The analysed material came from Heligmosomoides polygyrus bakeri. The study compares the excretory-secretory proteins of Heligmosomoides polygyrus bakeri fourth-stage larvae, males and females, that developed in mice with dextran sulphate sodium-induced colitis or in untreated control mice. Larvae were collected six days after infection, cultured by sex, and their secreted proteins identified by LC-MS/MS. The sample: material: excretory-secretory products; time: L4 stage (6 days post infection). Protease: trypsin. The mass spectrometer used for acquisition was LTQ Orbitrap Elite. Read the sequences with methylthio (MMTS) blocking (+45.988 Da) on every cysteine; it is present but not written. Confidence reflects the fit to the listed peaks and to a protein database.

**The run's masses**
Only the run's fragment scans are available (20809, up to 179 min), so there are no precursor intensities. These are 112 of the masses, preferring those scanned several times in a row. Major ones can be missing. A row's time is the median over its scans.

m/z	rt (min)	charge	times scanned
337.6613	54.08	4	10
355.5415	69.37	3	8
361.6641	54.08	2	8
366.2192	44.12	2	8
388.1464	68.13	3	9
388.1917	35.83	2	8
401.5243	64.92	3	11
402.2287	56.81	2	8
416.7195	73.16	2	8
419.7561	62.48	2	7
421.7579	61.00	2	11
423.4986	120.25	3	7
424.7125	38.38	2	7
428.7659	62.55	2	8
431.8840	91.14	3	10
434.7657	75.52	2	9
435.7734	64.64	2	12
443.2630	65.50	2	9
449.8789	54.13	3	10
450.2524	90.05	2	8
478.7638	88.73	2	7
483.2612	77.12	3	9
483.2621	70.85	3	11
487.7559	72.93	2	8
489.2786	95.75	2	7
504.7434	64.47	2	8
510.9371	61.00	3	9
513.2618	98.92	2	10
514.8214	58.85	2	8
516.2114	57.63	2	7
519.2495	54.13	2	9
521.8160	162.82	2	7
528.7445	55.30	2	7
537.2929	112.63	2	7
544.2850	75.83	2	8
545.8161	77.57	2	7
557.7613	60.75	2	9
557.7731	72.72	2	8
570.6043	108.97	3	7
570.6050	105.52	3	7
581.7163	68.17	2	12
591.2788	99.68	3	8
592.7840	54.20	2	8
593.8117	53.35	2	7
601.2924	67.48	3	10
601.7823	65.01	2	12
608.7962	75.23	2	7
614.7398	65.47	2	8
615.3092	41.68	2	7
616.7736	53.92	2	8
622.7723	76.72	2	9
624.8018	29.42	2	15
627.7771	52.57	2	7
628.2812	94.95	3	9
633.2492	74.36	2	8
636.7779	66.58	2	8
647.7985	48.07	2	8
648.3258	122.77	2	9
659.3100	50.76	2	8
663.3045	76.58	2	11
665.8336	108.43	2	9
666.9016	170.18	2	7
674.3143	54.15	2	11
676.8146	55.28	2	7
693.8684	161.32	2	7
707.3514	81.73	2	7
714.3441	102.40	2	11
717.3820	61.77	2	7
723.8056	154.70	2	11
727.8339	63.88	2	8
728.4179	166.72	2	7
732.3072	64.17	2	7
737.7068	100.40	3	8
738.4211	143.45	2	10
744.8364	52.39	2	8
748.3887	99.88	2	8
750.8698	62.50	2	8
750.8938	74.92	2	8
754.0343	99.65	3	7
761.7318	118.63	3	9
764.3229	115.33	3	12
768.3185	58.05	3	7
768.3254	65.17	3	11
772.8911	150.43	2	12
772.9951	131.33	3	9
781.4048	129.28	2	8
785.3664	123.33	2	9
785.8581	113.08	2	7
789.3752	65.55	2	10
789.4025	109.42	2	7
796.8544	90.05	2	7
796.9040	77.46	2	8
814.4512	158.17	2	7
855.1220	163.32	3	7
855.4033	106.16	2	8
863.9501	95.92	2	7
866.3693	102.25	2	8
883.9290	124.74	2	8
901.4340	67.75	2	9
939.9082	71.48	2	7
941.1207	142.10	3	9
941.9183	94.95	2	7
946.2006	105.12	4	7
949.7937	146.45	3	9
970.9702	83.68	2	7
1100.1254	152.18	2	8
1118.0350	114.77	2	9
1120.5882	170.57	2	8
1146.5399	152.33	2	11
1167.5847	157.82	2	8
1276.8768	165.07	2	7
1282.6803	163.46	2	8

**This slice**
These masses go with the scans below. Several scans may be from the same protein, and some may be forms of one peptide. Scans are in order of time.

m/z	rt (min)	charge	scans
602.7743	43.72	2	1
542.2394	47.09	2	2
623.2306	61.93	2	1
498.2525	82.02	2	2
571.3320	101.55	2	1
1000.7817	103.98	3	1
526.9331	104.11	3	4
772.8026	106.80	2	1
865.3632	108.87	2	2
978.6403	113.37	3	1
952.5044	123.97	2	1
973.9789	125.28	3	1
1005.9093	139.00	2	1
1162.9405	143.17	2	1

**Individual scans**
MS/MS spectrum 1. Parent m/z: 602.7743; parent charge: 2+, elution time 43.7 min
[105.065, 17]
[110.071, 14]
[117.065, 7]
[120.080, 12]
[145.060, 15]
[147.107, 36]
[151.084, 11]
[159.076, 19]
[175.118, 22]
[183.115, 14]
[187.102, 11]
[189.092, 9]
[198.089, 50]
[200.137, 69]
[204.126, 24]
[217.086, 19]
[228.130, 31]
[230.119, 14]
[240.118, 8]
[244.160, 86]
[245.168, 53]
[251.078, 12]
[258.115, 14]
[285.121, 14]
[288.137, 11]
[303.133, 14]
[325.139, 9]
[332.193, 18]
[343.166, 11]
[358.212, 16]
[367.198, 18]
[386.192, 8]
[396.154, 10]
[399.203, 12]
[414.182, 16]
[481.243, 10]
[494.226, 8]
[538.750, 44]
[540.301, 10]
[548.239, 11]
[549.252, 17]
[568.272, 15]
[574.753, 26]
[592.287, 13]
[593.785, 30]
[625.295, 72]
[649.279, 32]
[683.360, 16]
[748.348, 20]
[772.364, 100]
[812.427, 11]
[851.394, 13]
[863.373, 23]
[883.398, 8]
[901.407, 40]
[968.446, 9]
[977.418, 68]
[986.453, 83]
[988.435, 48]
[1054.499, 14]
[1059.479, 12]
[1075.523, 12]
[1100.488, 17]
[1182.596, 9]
Fragment ions: 175.118 (y1 +R), 548.239 (y4 +DEE), 649.279 (y5 +T), 325.139 (y5^2), 748.348 (y6 +V), 863.373 (y7 +D), 977.418 (y8 +N), 228.130 (b2 +NL), 901.407 (b8), 200.137 (a2)
Likeliest peptide: NLNDVTDEER - 99%

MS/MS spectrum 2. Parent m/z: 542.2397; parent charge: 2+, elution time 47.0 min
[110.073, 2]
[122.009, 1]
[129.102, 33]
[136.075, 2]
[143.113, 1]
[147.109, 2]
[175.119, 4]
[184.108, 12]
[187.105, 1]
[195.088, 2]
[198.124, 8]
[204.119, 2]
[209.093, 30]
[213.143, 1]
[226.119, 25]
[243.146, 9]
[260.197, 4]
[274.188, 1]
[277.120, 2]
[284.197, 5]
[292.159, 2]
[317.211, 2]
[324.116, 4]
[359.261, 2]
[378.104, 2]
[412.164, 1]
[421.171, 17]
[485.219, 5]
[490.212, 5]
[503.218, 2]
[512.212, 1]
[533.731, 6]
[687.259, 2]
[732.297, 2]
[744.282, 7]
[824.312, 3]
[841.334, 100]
Fragment ions: 175.119 (y1 +R), 324.116 (y2 +C), 687.259 (y5 +SFE), 744.282 (y6 +G), 841.334 (y7 +P), 421.171 (y7^2), 485.219 (y8^2 +K), 243.146 (b2 +NK), 824.312 (y7-NH3), 412.164 (y7-H2O^2), 226.119 (b2-NH3), 533.731 (precursor-NH3^2), 277.120 (int(FE))
Likeliest peptide: NKPGSFECR - 99%

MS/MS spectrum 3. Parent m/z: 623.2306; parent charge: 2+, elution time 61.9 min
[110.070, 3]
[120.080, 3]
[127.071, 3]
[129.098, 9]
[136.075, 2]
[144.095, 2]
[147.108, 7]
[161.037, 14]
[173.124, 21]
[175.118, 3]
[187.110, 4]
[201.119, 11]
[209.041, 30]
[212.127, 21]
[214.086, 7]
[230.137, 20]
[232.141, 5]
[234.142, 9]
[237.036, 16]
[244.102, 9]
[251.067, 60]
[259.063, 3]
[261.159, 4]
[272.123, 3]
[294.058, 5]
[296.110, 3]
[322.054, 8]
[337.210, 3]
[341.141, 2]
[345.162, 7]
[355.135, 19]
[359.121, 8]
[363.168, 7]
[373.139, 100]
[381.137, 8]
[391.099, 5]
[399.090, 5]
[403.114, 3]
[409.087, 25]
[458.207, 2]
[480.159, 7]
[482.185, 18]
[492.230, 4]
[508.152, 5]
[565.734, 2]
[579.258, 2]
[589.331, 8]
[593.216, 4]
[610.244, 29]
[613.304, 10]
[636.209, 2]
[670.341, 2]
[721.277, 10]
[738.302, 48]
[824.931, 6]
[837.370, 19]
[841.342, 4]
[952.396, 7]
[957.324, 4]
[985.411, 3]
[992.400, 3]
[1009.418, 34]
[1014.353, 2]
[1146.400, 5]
Fragment ions: 175.118 (y1 +R), 232.141 (y2 +G), 381.137 (y3 +C), 482.185 (y4 +T), 610.244 (y5 +Q), 738.302 (y6 +Q), 837.370 (y7 +V), 952.396 (y8 +D), 1009.418 (y9 +G), 237.036 (b2 +SC), 294.058 (b3 +G), 409.087 (b4 +D), 508.152 (b5 +V), 636.209 (b6 +Q), 593.216 (y5-NH3), 721.277 (y6-NH3), 992.400 (y9-NH3), 209.041 (a2), 480.159 (a5), 272.123 (int(GDV)), 322.054 (int(CGD))
Likeliest peptide: SCGDVQQTCGR - 99%

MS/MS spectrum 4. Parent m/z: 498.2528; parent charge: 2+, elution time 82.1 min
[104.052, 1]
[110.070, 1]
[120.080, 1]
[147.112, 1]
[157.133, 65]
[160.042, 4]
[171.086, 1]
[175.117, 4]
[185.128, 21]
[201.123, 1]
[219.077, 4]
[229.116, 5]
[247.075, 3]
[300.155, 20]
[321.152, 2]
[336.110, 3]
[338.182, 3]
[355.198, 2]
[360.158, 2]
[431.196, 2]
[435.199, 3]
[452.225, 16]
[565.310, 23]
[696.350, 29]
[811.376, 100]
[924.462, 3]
Fragment ions: 175.117 (y1 +R), 338.182 (y2 +Y), 452.225 (y3 +N), 565.310 (y4 +I), 696.350 (y5 +M), 811.376 (y6 +D), 924.462 (y7 +L), 185.128 (b2 +AL), 300.155 (b3 +D), 431.196 (b4 +M), 435.199 (y3-NH3), 157.133 (a2), 247.075 (int(DM)), 360.158 (int(LDM)), 104.052 (M immonium)
Likeliest peptide: ALDMINYR - 99%

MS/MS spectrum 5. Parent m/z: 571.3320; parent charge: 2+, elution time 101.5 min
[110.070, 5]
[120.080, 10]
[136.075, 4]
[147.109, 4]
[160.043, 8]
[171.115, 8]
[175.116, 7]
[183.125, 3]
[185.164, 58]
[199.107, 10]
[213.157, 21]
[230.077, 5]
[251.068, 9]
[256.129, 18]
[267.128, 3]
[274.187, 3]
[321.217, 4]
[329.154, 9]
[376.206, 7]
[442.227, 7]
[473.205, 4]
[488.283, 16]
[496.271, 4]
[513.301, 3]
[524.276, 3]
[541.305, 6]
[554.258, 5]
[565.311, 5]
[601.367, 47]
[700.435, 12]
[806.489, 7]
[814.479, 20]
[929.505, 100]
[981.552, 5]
Fragment ions: 175.116 (y1 +R), 274.187 (y2 +V), 488.283 (y4 +DV), 601.367 (y5 +L), 700.435 (y6 +V), 814.479 (y7 +N), 929.505 (y8 +D), 213.157 (b2 +LV), 442.227 (b4 +DN), 524.276 (b5-NH3), 185.164 (a2), 230.077 (int(DN))
Likeliest peptide: LVDNVLDVVR - 99%

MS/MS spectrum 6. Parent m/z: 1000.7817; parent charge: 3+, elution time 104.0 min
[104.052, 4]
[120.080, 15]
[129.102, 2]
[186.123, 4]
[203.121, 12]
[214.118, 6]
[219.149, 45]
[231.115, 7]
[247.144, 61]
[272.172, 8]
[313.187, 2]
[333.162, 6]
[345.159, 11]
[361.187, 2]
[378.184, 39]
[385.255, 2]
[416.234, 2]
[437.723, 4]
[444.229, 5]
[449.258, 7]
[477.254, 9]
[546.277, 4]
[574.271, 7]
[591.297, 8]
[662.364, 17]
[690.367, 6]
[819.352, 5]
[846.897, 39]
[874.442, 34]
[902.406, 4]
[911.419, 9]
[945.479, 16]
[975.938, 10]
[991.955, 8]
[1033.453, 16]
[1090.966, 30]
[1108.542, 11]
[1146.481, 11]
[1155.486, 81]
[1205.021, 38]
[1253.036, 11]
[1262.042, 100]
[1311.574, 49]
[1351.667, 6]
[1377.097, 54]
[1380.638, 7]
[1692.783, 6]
Fragment ions: no assignments
Likeliest peptide: unknown
Some peaks fit a peptide that may have been co-isolated: FVMVNVEDDEEPEDDKYAPDGGYIPR, 3+, precursor 1000.45. Ions: 247.144 (b2), 272.172 (y2), 378.184 (b3), 385.255 (y3), 477.254 (b4), 591.297 (b5), 662.364 (y6), 690.367 (b6), 874.442 (y8), 945.479 (y9), 1108.542 (y10), 1351.667 (y12), 1692.783 (y15)

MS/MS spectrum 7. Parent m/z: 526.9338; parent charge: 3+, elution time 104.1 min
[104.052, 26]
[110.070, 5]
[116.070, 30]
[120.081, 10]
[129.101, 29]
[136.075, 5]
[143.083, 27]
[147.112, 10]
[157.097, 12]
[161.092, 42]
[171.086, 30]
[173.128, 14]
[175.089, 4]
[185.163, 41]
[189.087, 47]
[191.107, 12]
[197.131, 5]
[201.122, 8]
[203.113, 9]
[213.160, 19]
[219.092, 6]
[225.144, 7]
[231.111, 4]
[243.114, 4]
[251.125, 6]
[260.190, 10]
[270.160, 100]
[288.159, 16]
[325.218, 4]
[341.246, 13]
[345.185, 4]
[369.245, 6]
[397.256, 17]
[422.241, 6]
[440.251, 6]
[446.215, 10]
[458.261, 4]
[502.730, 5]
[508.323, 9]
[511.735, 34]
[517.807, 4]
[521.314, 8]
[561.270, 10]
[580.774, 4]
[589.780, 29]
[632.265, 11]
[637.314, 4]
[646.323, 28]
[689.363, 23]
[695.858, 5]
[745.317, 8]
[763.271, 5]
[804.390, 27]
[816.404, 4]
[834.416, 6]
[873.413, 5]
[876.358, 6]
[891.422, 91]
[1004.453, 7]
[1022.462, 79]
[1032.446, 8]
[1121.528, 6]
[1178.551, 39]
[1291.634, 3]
Fragment ions: no assignments
Likeliest peptide: none found

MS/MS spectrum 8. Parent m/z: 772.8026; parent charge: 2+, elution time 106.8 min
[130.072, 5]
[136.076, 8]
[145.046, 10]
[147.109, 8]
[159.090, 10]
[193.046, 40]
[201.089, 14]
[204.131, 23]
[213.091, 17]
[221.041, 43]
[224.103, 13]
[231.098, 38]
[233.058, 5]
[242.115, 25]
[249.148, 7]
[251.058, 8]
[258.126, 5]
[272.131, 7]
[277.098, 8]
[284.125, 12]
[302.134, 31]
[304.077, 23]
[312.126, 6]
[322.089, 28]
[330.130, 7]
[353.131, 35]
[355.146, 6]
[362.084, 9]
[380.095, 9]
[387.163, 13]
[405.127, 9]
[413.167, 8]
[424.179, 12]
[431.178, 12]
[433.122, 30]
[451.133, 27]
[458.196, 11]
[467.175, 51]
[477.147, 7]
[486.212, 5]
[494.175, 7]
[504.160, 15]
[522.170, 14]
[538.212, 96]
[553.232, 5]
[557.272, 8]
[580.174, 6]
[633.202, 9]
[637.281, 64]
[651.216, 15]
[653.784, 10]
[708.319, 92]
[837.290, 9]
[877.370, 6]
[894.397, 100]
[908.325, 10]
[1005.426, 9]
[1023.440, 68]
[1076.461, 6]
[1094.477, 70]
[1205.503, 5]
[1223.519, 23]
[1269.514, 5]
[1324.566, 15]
Fragment ions: 353.131 (y3 +CGK), 467.175 (y4 +N), 538.212 (y5 +A), 637.281 (y6 +V), 708.319 (y7 +A), 894.397 (y8 +W), 1023.440 (y9 +E), 1094.477 (y10 +A), 1223.519 (y11 +E), 1324.566 (y12 +T), 221.041 (b2 +AC), 322.089 (b3 +T), 451.133 (b4 +E), 522.170 (b5 +A), 651.216 (b6 +E), 837.290 (b7 +W), 908.325 (b8 +A), 877.370 (y8-NH3), 1005.426 (y9-H2O), 1076.461 (y10-H2O), 1205.503 (y11-H2O), 653.784 (y12-H2O^2), 304.077 (b3-H2O), 433.122 (b4-H2O), 504.160 (b5-H2O), 633.202 (b6-H2O), 193.046 (a2), 494.175 (a5), 201.089 (int(EA)), 231.098 (int(TE)), 258.126 (int(WA)), 284.125 (int(TEA-H2O)), 302.134 (int(TEA)), 330.130 (int(EAE)), 362.084 (int(CTE-H2O)), 380.095 (int(CTE)), 431.178 (int(TEAE)), 159.090 (W immonium)
Likeliest peptide: ACTEAEWAVANCGK - 99%

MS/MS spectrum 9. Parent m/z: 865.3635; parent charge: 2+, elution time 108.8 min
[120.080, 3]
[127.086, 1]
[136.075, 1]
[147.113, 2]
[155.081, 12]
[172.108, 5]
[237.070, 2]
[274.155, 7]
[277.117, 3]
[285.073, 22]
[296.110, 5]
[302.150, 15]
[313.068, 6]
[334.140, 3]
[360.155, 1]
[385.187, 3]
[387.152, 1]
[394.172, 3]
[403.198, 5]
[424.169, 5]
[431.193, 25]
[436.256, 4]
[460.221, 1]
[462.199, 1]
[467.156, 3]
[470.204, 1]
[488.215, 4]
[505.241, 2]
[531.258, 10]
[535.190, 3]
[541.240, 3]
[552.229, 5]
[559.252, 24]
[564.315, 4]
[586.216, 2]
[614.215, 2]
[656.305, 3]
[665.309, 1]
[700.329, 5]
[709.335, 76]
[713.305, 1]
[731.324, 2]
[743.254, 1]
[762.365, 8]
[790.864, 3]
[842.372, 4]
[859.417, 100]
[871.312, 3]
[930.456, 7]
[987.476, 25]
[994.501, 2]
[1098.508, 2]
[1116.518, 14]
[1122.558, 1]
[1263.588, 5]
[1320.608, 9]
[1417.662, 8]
Fragment ions: 147.113 (y1 +K), 296.110 (y2 +C), 424.169 (y3 +Q), 552.229 (y4 +Q), 665.309 (y5 +L), 762.365 (y6 +P), 859.417 (y7 +P), 930.456 (y8 +A), 987.476 (y9 +G), 1116.518 (y10 +E), 1263.588 (y11 +F), 1320.608 (y12 +G), 1417.662 (y13 +P), 709.335 (y13^2), 790.864 (y14^2 +Y), 313.068 (b2 +CY), 614.215 (b5 +PGF), 743.254 (b6 +E), 871.312 (b8 +GA), 1098.508 (y10-H2O), 700.329 (y13-H2O^2), 285.073 (a2), 586.216 (a5), 127.086 (int(PG-CO)), 155.081 (int(PG)), 277.117 (int(FE)), 302.150 (int(PGF)), 334.140 (int(GFE)), 431.193 (int(PGFE)), 436.256 (int(PPLQ)), 488.215 (int(PGFEG)), 559.252 (int(PGFEGA)), 564.315 (int(PPLQQ)), 120.080 (F immonium), 136.075 (Y immonium)
Likeliest peptide: CYPGFEGAPPLQQCK - 99%

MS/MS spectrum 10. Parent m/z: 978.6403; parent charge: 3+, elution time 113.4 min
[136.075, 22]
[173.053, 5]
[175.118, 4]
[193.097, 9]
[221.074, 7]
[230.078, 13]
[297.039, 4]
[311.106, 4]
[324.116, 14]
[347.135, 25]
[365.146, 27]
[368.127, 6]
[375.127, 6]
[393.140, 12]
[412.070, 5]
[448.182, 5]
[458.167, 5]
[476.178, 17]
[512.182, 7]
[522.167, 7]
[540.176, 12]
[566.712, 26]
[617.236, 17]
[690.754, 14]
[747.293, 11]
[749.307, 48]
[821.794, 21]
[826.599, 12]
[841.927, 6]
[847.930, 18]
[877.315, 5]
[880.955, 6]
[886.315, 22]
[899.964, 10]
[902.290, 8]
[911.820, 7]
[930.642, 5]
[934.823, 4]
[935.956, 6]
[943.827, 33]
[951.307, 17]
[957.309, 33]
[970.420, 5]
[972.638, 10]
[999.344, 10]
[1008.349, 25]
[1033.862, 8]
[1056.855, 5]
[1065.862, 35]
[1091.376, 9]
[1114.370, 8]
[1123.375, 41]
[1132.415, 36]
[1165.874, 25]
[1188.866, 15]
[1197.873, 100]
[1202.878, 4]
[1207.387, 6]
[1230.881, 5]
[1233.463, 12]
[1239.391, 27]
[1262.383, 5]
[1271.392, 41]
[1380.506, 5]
Fragment ions: 175.118 (y1 +R), 324.116 (y2 +C), 749.307 (y6), 1132.415 (y9 +PCH), 566.712 (y9^2), 1233.463 (y10 +T), 617.236 (y10^2), 1380.506 (y11 +M[+15.9949]), 690.754 (y11^2), 747.293 (y12^2 +L), 821.794 (y13^2 +C), 886.315 (y14^2 +E), 943.827 (y15^2 +D), 1008.349 (y16^2 +E), 1065.862 (y17^2 +D), 1123.375 (y18^2 +D), 1197.873 (y19^2 +C), 1271.392 (y20^2 +M[+15.9949]), 902.290 (y21^3 +Y), 173.053 (b2 +GD), 230.078 (b3 +G), 393.140 (b4 +Y), 540.176 (b5 +M[+15.9949]), 877.315 (y14-H2O^2), 934.823 (y15-H2O^2), 999.344 (y16-H2O^2), 1033.862 (y17-CH4SO^2), 1056.855 (y17-H2O^2), 1091.376 (y18-CH4SO^2), 1114.370 (y18-H2O^2), 1165.874 (y19-CH4SO^2), 1188.866 (y19-H2O^2), 1239.391 (y20-CH4SO^2), 1262.383 (y20-H2O^2), 375.127 (b4-H2O), 476.178 (b5-CH4SO), 522.167 (b5-H2O), 365.146 (a4), 512.182 (a5), 957.309 (precursor-CH4SO^3), 972.638 (precursor-H2O^3), 297.039 (int(M[+15.9949]C)), 311.106 (int(YM[+15.9949])), 368.127 (int(GYM[+15.9949])), 412.070 (int(M[+15.9949]CD)), 136.075 (Y immonium)
Likeliest peptide: GDGYM[+15.9949]CDDEDECLM[+15.9949]TPCHPQAECR - 99%

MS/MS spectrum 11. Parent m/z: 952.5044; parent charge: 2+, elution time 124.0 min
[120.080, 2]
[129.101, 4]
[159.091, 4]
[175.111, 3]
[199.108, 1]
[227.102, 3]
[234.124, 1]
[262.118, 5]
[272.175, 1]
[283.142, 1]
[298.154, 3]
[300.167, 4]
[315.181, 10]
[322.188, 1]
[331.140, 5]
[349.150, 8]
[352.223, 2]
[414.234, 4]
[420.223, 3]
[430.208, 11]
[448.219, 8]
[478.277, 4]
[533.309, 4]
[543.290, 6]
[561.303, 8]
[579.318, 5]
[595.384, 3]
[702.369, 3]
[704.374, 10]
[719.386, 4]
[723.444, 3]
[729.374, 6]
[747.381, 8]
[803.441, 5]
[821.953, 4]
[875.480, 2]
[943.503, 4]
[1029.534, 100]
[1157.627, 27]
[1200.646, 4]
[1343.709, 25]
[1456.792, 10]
Fragment ions: 322.188 (y2 +FR), 478.277 (y4 +GV), 704.374 (y6 +PE), 803.441 (y7 +V), 1029.534 (y9 +PE), 1157.627 (y10 +K), 579.318 (y10^2), 1343.709 (y11 +W), 1456.792 (y12 +L), 821.953 (y14^2 +SV), 262.118 (b2 +FN), 349.150 (b3 +S), 448.219 (b4 +V), 561.303 (b5 +L), 747.381 (b6 +W), 875.480 (b7 +K), 1200.646 (b10 +PEV), 331.140 (b3-H2O), 430.208 (b4-H2O), 543.290 (b5-H2O), 729.374 (b6-H2O), 234.124 (a2), 420.223 (a4), 533.309 (a5), 719.386 (a6), 943.503 (precursor-H2O^2), 199.108 (int(PE-CO)), 227.102 (int(PE)), 315.181 (int(WK)), 414.234 (int(NSVL)), 120.080 (F immonium), 159.091 (W immonium)
Likeliest peptide: FNSVLWKPEVPEGVFR - 99%

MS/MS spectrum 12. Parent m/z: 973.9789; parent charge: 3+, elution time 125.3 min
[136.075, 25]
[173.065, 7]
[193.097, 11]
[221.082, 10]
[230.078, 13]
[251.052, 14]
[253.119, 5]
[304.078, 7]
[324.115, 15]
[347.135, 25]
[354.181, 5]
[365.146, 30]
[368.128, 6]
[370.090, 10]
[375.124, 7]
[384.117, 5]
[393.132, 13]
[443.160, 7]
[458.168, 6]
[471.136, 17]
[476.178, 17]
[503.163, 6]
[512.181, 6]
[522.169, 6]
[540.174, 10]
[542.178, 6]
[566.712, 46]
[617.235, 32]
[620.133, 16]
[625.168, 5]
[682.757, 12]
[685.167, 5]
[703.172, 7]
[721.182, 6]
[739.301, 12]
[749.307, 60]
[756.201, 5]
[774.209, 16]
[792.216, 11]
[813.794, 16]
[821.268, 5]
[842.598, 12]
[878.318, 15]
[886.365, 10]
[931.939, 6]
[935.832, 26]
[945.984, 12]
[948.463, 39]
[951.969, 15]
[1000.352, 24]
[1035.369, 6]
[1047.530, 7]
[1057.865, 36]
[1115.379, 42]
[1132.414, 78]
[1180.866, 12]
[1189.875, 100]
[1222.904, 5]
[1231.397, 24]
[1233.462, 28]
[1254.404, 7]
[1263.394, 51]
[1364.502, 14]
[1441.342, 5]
Fragment ions: 324.115 (y2 +CR), 749.307 (y6), 886.365 (y7 +H), 1035.369 (y8 +C), 1132.414 (y9 +P), 566.712 (y9^2), 1233.462 (y10 +T), 617.235 (y10^2), 1364.502 (y11 +M), 682.757 (y11^2), 739.301 (y12^2 +L), 813.794 (y13^2 +C), 878.318 (y14^2 +E), 935.832 (y15^2 +D), 1000.352 (y16^2 +E), 1057.865 (y17^2 +D), 1115.379 (y18^2 +D), 1189.875 (y19^2 +C), 1263.394 (y20^2 +M[+15.9949]), 230.078 (b3 +GDG), 540.174 (b5 +YM[+15.9949]), 1441.342 (b12), 1180.866 (y19-H2O^2), 1231.397 (y20-CH4SO^2), 476.178 (b5-CH4SO), 522.169 (b5-H2O), 512.181 (a5), 368.128 (int(GYM[+15.9949])), 384.117 (int(PCH)), 136.075 (Y immonium)
Likeliest peptide: GDGYM[+15.9949]CDDEDECLMTPCHPQAECR isolated at M+2 - 99%

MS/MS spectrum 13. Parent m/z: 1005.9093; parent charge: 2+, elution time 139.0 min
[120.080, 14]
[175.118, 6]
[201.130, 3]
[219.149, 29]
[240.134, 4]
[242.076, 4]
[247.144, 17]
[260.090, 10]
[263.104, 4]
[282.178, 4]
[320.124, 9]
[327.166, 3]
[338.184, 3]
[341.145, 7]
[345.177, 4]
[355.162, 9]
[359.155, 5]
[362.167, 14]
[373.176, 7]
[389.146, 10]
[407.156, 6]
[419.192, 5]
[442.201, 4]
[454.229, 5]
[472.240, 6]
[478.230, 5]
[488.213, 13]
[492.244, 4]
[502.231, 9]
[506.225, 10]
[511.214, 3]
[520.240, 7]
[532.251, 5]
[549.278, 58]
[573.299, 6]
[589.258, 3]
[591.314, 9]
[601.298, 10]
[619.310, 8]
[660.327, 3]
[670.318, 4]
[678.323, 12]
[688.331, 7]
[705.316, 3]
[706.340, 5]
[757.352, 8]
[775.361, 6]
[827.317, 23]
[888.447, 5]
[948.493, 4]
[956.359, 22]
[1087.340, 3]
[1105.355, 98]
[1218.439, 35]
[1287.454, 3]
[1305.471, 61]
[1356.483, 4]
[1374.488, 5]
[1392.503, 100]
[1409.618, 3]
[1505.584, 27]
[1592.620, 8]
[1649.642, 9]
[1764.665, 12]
Fragment ions: 175.118 (y1 +R), 338.184 (y2 +Y), 549.278 (y4 +PN), 678.323 (y5 +E), 827.317 (y6 +C), 956.359 (y7 +E), 1105.355 (y8 +C), 1218.439 (y9 +I), 1305.471 (y10 +S), 1392.503 (y11 +S), 1505.584 (y12 +L), 1592.620 (y13 +S), 1649.642 (y14 +G), 1764.665 (y15 +D), 247.144 (b2 +VF), 362.167 (b3 +D), 419.192 (b4 +G), 506.225 (b5 +S), 619.310 (b6 +L), 706.340 (b7 +S), 532.251 (y4-NH3), 1087.340 (y8-H2O), 1287.454 (y10-H2O), 1374.488 (y11-H2O), 488.213 (b5-H2O), 601.298 (b6-H2O), 688.331 (b7-H2O), 775.361 (b8-H2O), 888.447 (b9-H2O), 219.149 (a2), 478.230 (a5), 591.314 (a6), 263.104 (int(FD)), 320.124 (int(FDG)), 341.145 (int(EPN)), 345.177 (int(GSLS)), 407.156 (int(FDGS)), 120.080 (F immonium)
Likeliest peptide: VFDGSLSSICECEPNYR - 99%

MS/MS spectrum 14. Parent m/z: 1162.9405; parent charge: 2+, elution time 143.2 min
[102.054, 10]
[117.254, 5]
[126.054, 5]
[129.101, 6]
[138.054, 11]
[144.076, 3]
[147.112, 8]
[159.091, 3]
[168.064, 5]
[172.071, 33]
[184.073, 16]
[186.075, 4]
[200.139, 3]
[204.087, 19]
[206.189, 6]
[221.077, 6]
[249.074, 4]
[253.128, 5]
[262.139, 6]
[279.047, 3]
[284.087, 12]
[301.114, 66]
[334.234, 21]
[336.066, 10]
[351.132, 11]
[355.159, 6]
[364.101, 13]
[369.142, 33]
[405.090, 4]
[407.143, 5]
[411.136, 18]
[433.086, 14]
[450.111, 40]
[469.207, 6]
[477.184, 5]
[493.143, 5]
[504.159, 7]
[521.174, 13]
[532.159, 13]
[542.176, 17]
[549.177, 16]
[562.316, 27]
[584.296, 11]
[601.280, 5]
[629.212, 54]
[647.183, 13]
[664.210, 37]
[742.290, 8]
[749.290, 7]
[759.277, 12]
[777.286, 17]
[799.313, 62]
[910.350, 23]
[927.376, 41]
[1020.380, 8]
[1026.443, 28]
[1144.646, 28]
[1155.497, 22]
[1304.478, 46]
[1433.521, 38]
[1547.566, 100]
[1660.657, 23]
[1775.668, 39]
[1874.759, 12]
Fragment ions: 147.112 (y1 +K), 262.139 (y2 +D), 411.136 (y3 +C), 542.176 (y4 +M), 629.212 (y5 +S), 742.290 (y6 +L), 799.313 (y7 +G), 927.376 (y8 +Q), 1026.443 (y9 +V), 1155.497 (y10 +E), 1304.478 (y11 +C), 1433.521 (y12 +E), 1547.566 (y13 +N), 1660.657 (y14 +I), 1775.668 (y15 +D), 1874.759 (y16 +V), 172.071 (b2 +NG), 301.114 (b3 +E), 450.111 (b4 +C), 549.177 (b5 +V), 664.210 (b6 +D), 777.286 (b7 +I), 1020.380 (b9 +NE), 129.101 (y1-H2O), 910.350 (y8-NH3), 284.087 (b3-NH3), 433.086 (b4-NH3), 532.159 (b5-NH3), 647.183 (b6-NH3), 759.277 (b7-H2O), 144.076 (a2), 749.290 (a7), 221.077 (int(CV-CO)), 249.074 (int(CV)), 279.047 (int(EC)), 336.066 (int(GEC)), 364.101 (int(CVD)), 477.184 (int(CVDI)), 493.143 (int(ECVD)), 102.054 (E immonium)
Likeliest peptide: NGECVDINECEVQGLSMCDK isolated at M+1 - 90%

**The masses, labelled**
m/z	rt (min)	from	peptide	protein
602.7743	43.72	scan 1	NLNDVTDEER	Venom allergen/ancylostoma secreted protein-like 14 (G4XWY2)
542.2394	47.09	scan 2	NKPGSFECR	EGF-like domain-containing protein (A0A183FXV5)
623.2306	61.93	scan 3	SCGDVQQTCGR	EGF-like domain-containing protein (A0A183FXV5)
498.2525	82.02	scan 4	ALDMINYR	Venom allergen/ancylostoma secreted protein-like 14 (G4XWY2)
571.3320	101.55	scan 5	LVDNVLDVVR	Tubulin beta chain (A0A183FGY7)
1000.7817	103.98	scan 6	no label	-
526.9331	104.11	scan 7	no label	-
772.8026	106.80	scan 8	ACTEAEWAVANCGK	EGF-like domain-containing protein (A0A183FXV5)
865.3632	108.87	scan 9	CYPGFEGAPPLQQCK	EGF-like domain-containing protein (A0A183FXV5)
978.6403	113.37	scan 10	GDGYM[+15.9949]CDDEDECLM[+15.9949]TPCHPQAECR	EGF-like domain-containing protein (A0A183FXV5)
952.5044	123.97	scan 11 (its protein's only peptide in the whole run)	FNSVLWKPEVPEGVFR	ASMase_C domain-containing protein (A0A183GQZ8) (rests on one peptide)
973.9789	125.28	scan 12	GDGYM[+15.9949]CDDEDECLMTPCHPQAECR isolated at M+2	EGF-like domain-containing protein (A0A183FXV5)
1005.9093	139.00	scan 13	VFDGSLSSICECEPNYR	EGF-like domain-containing protein (A0A183FXV5)
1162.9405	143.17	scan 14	NGECVDINECEVQGLSMCDK isolated at M+1	EGF-like domain-containing protein (A0A183FXV5)

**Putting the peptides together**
- Scans 1 and 4: 2 peptides of Venom allergen/ancylostoma secreted protein-like 14 (G4XWY2). These scans cover residues 23-32 and 261-268 of its 440 residues.
- Scans 2, 3, 8, 9, 10, 12, 13 and 14: 7 peptides of EGF-like domain-containing protein (HPBE_LOCUS13416, A0A183FXV5). These scans cover residues 33-47, 105-118, 143-162, 183-215, 235-245 and 256-272 of its 525 residues.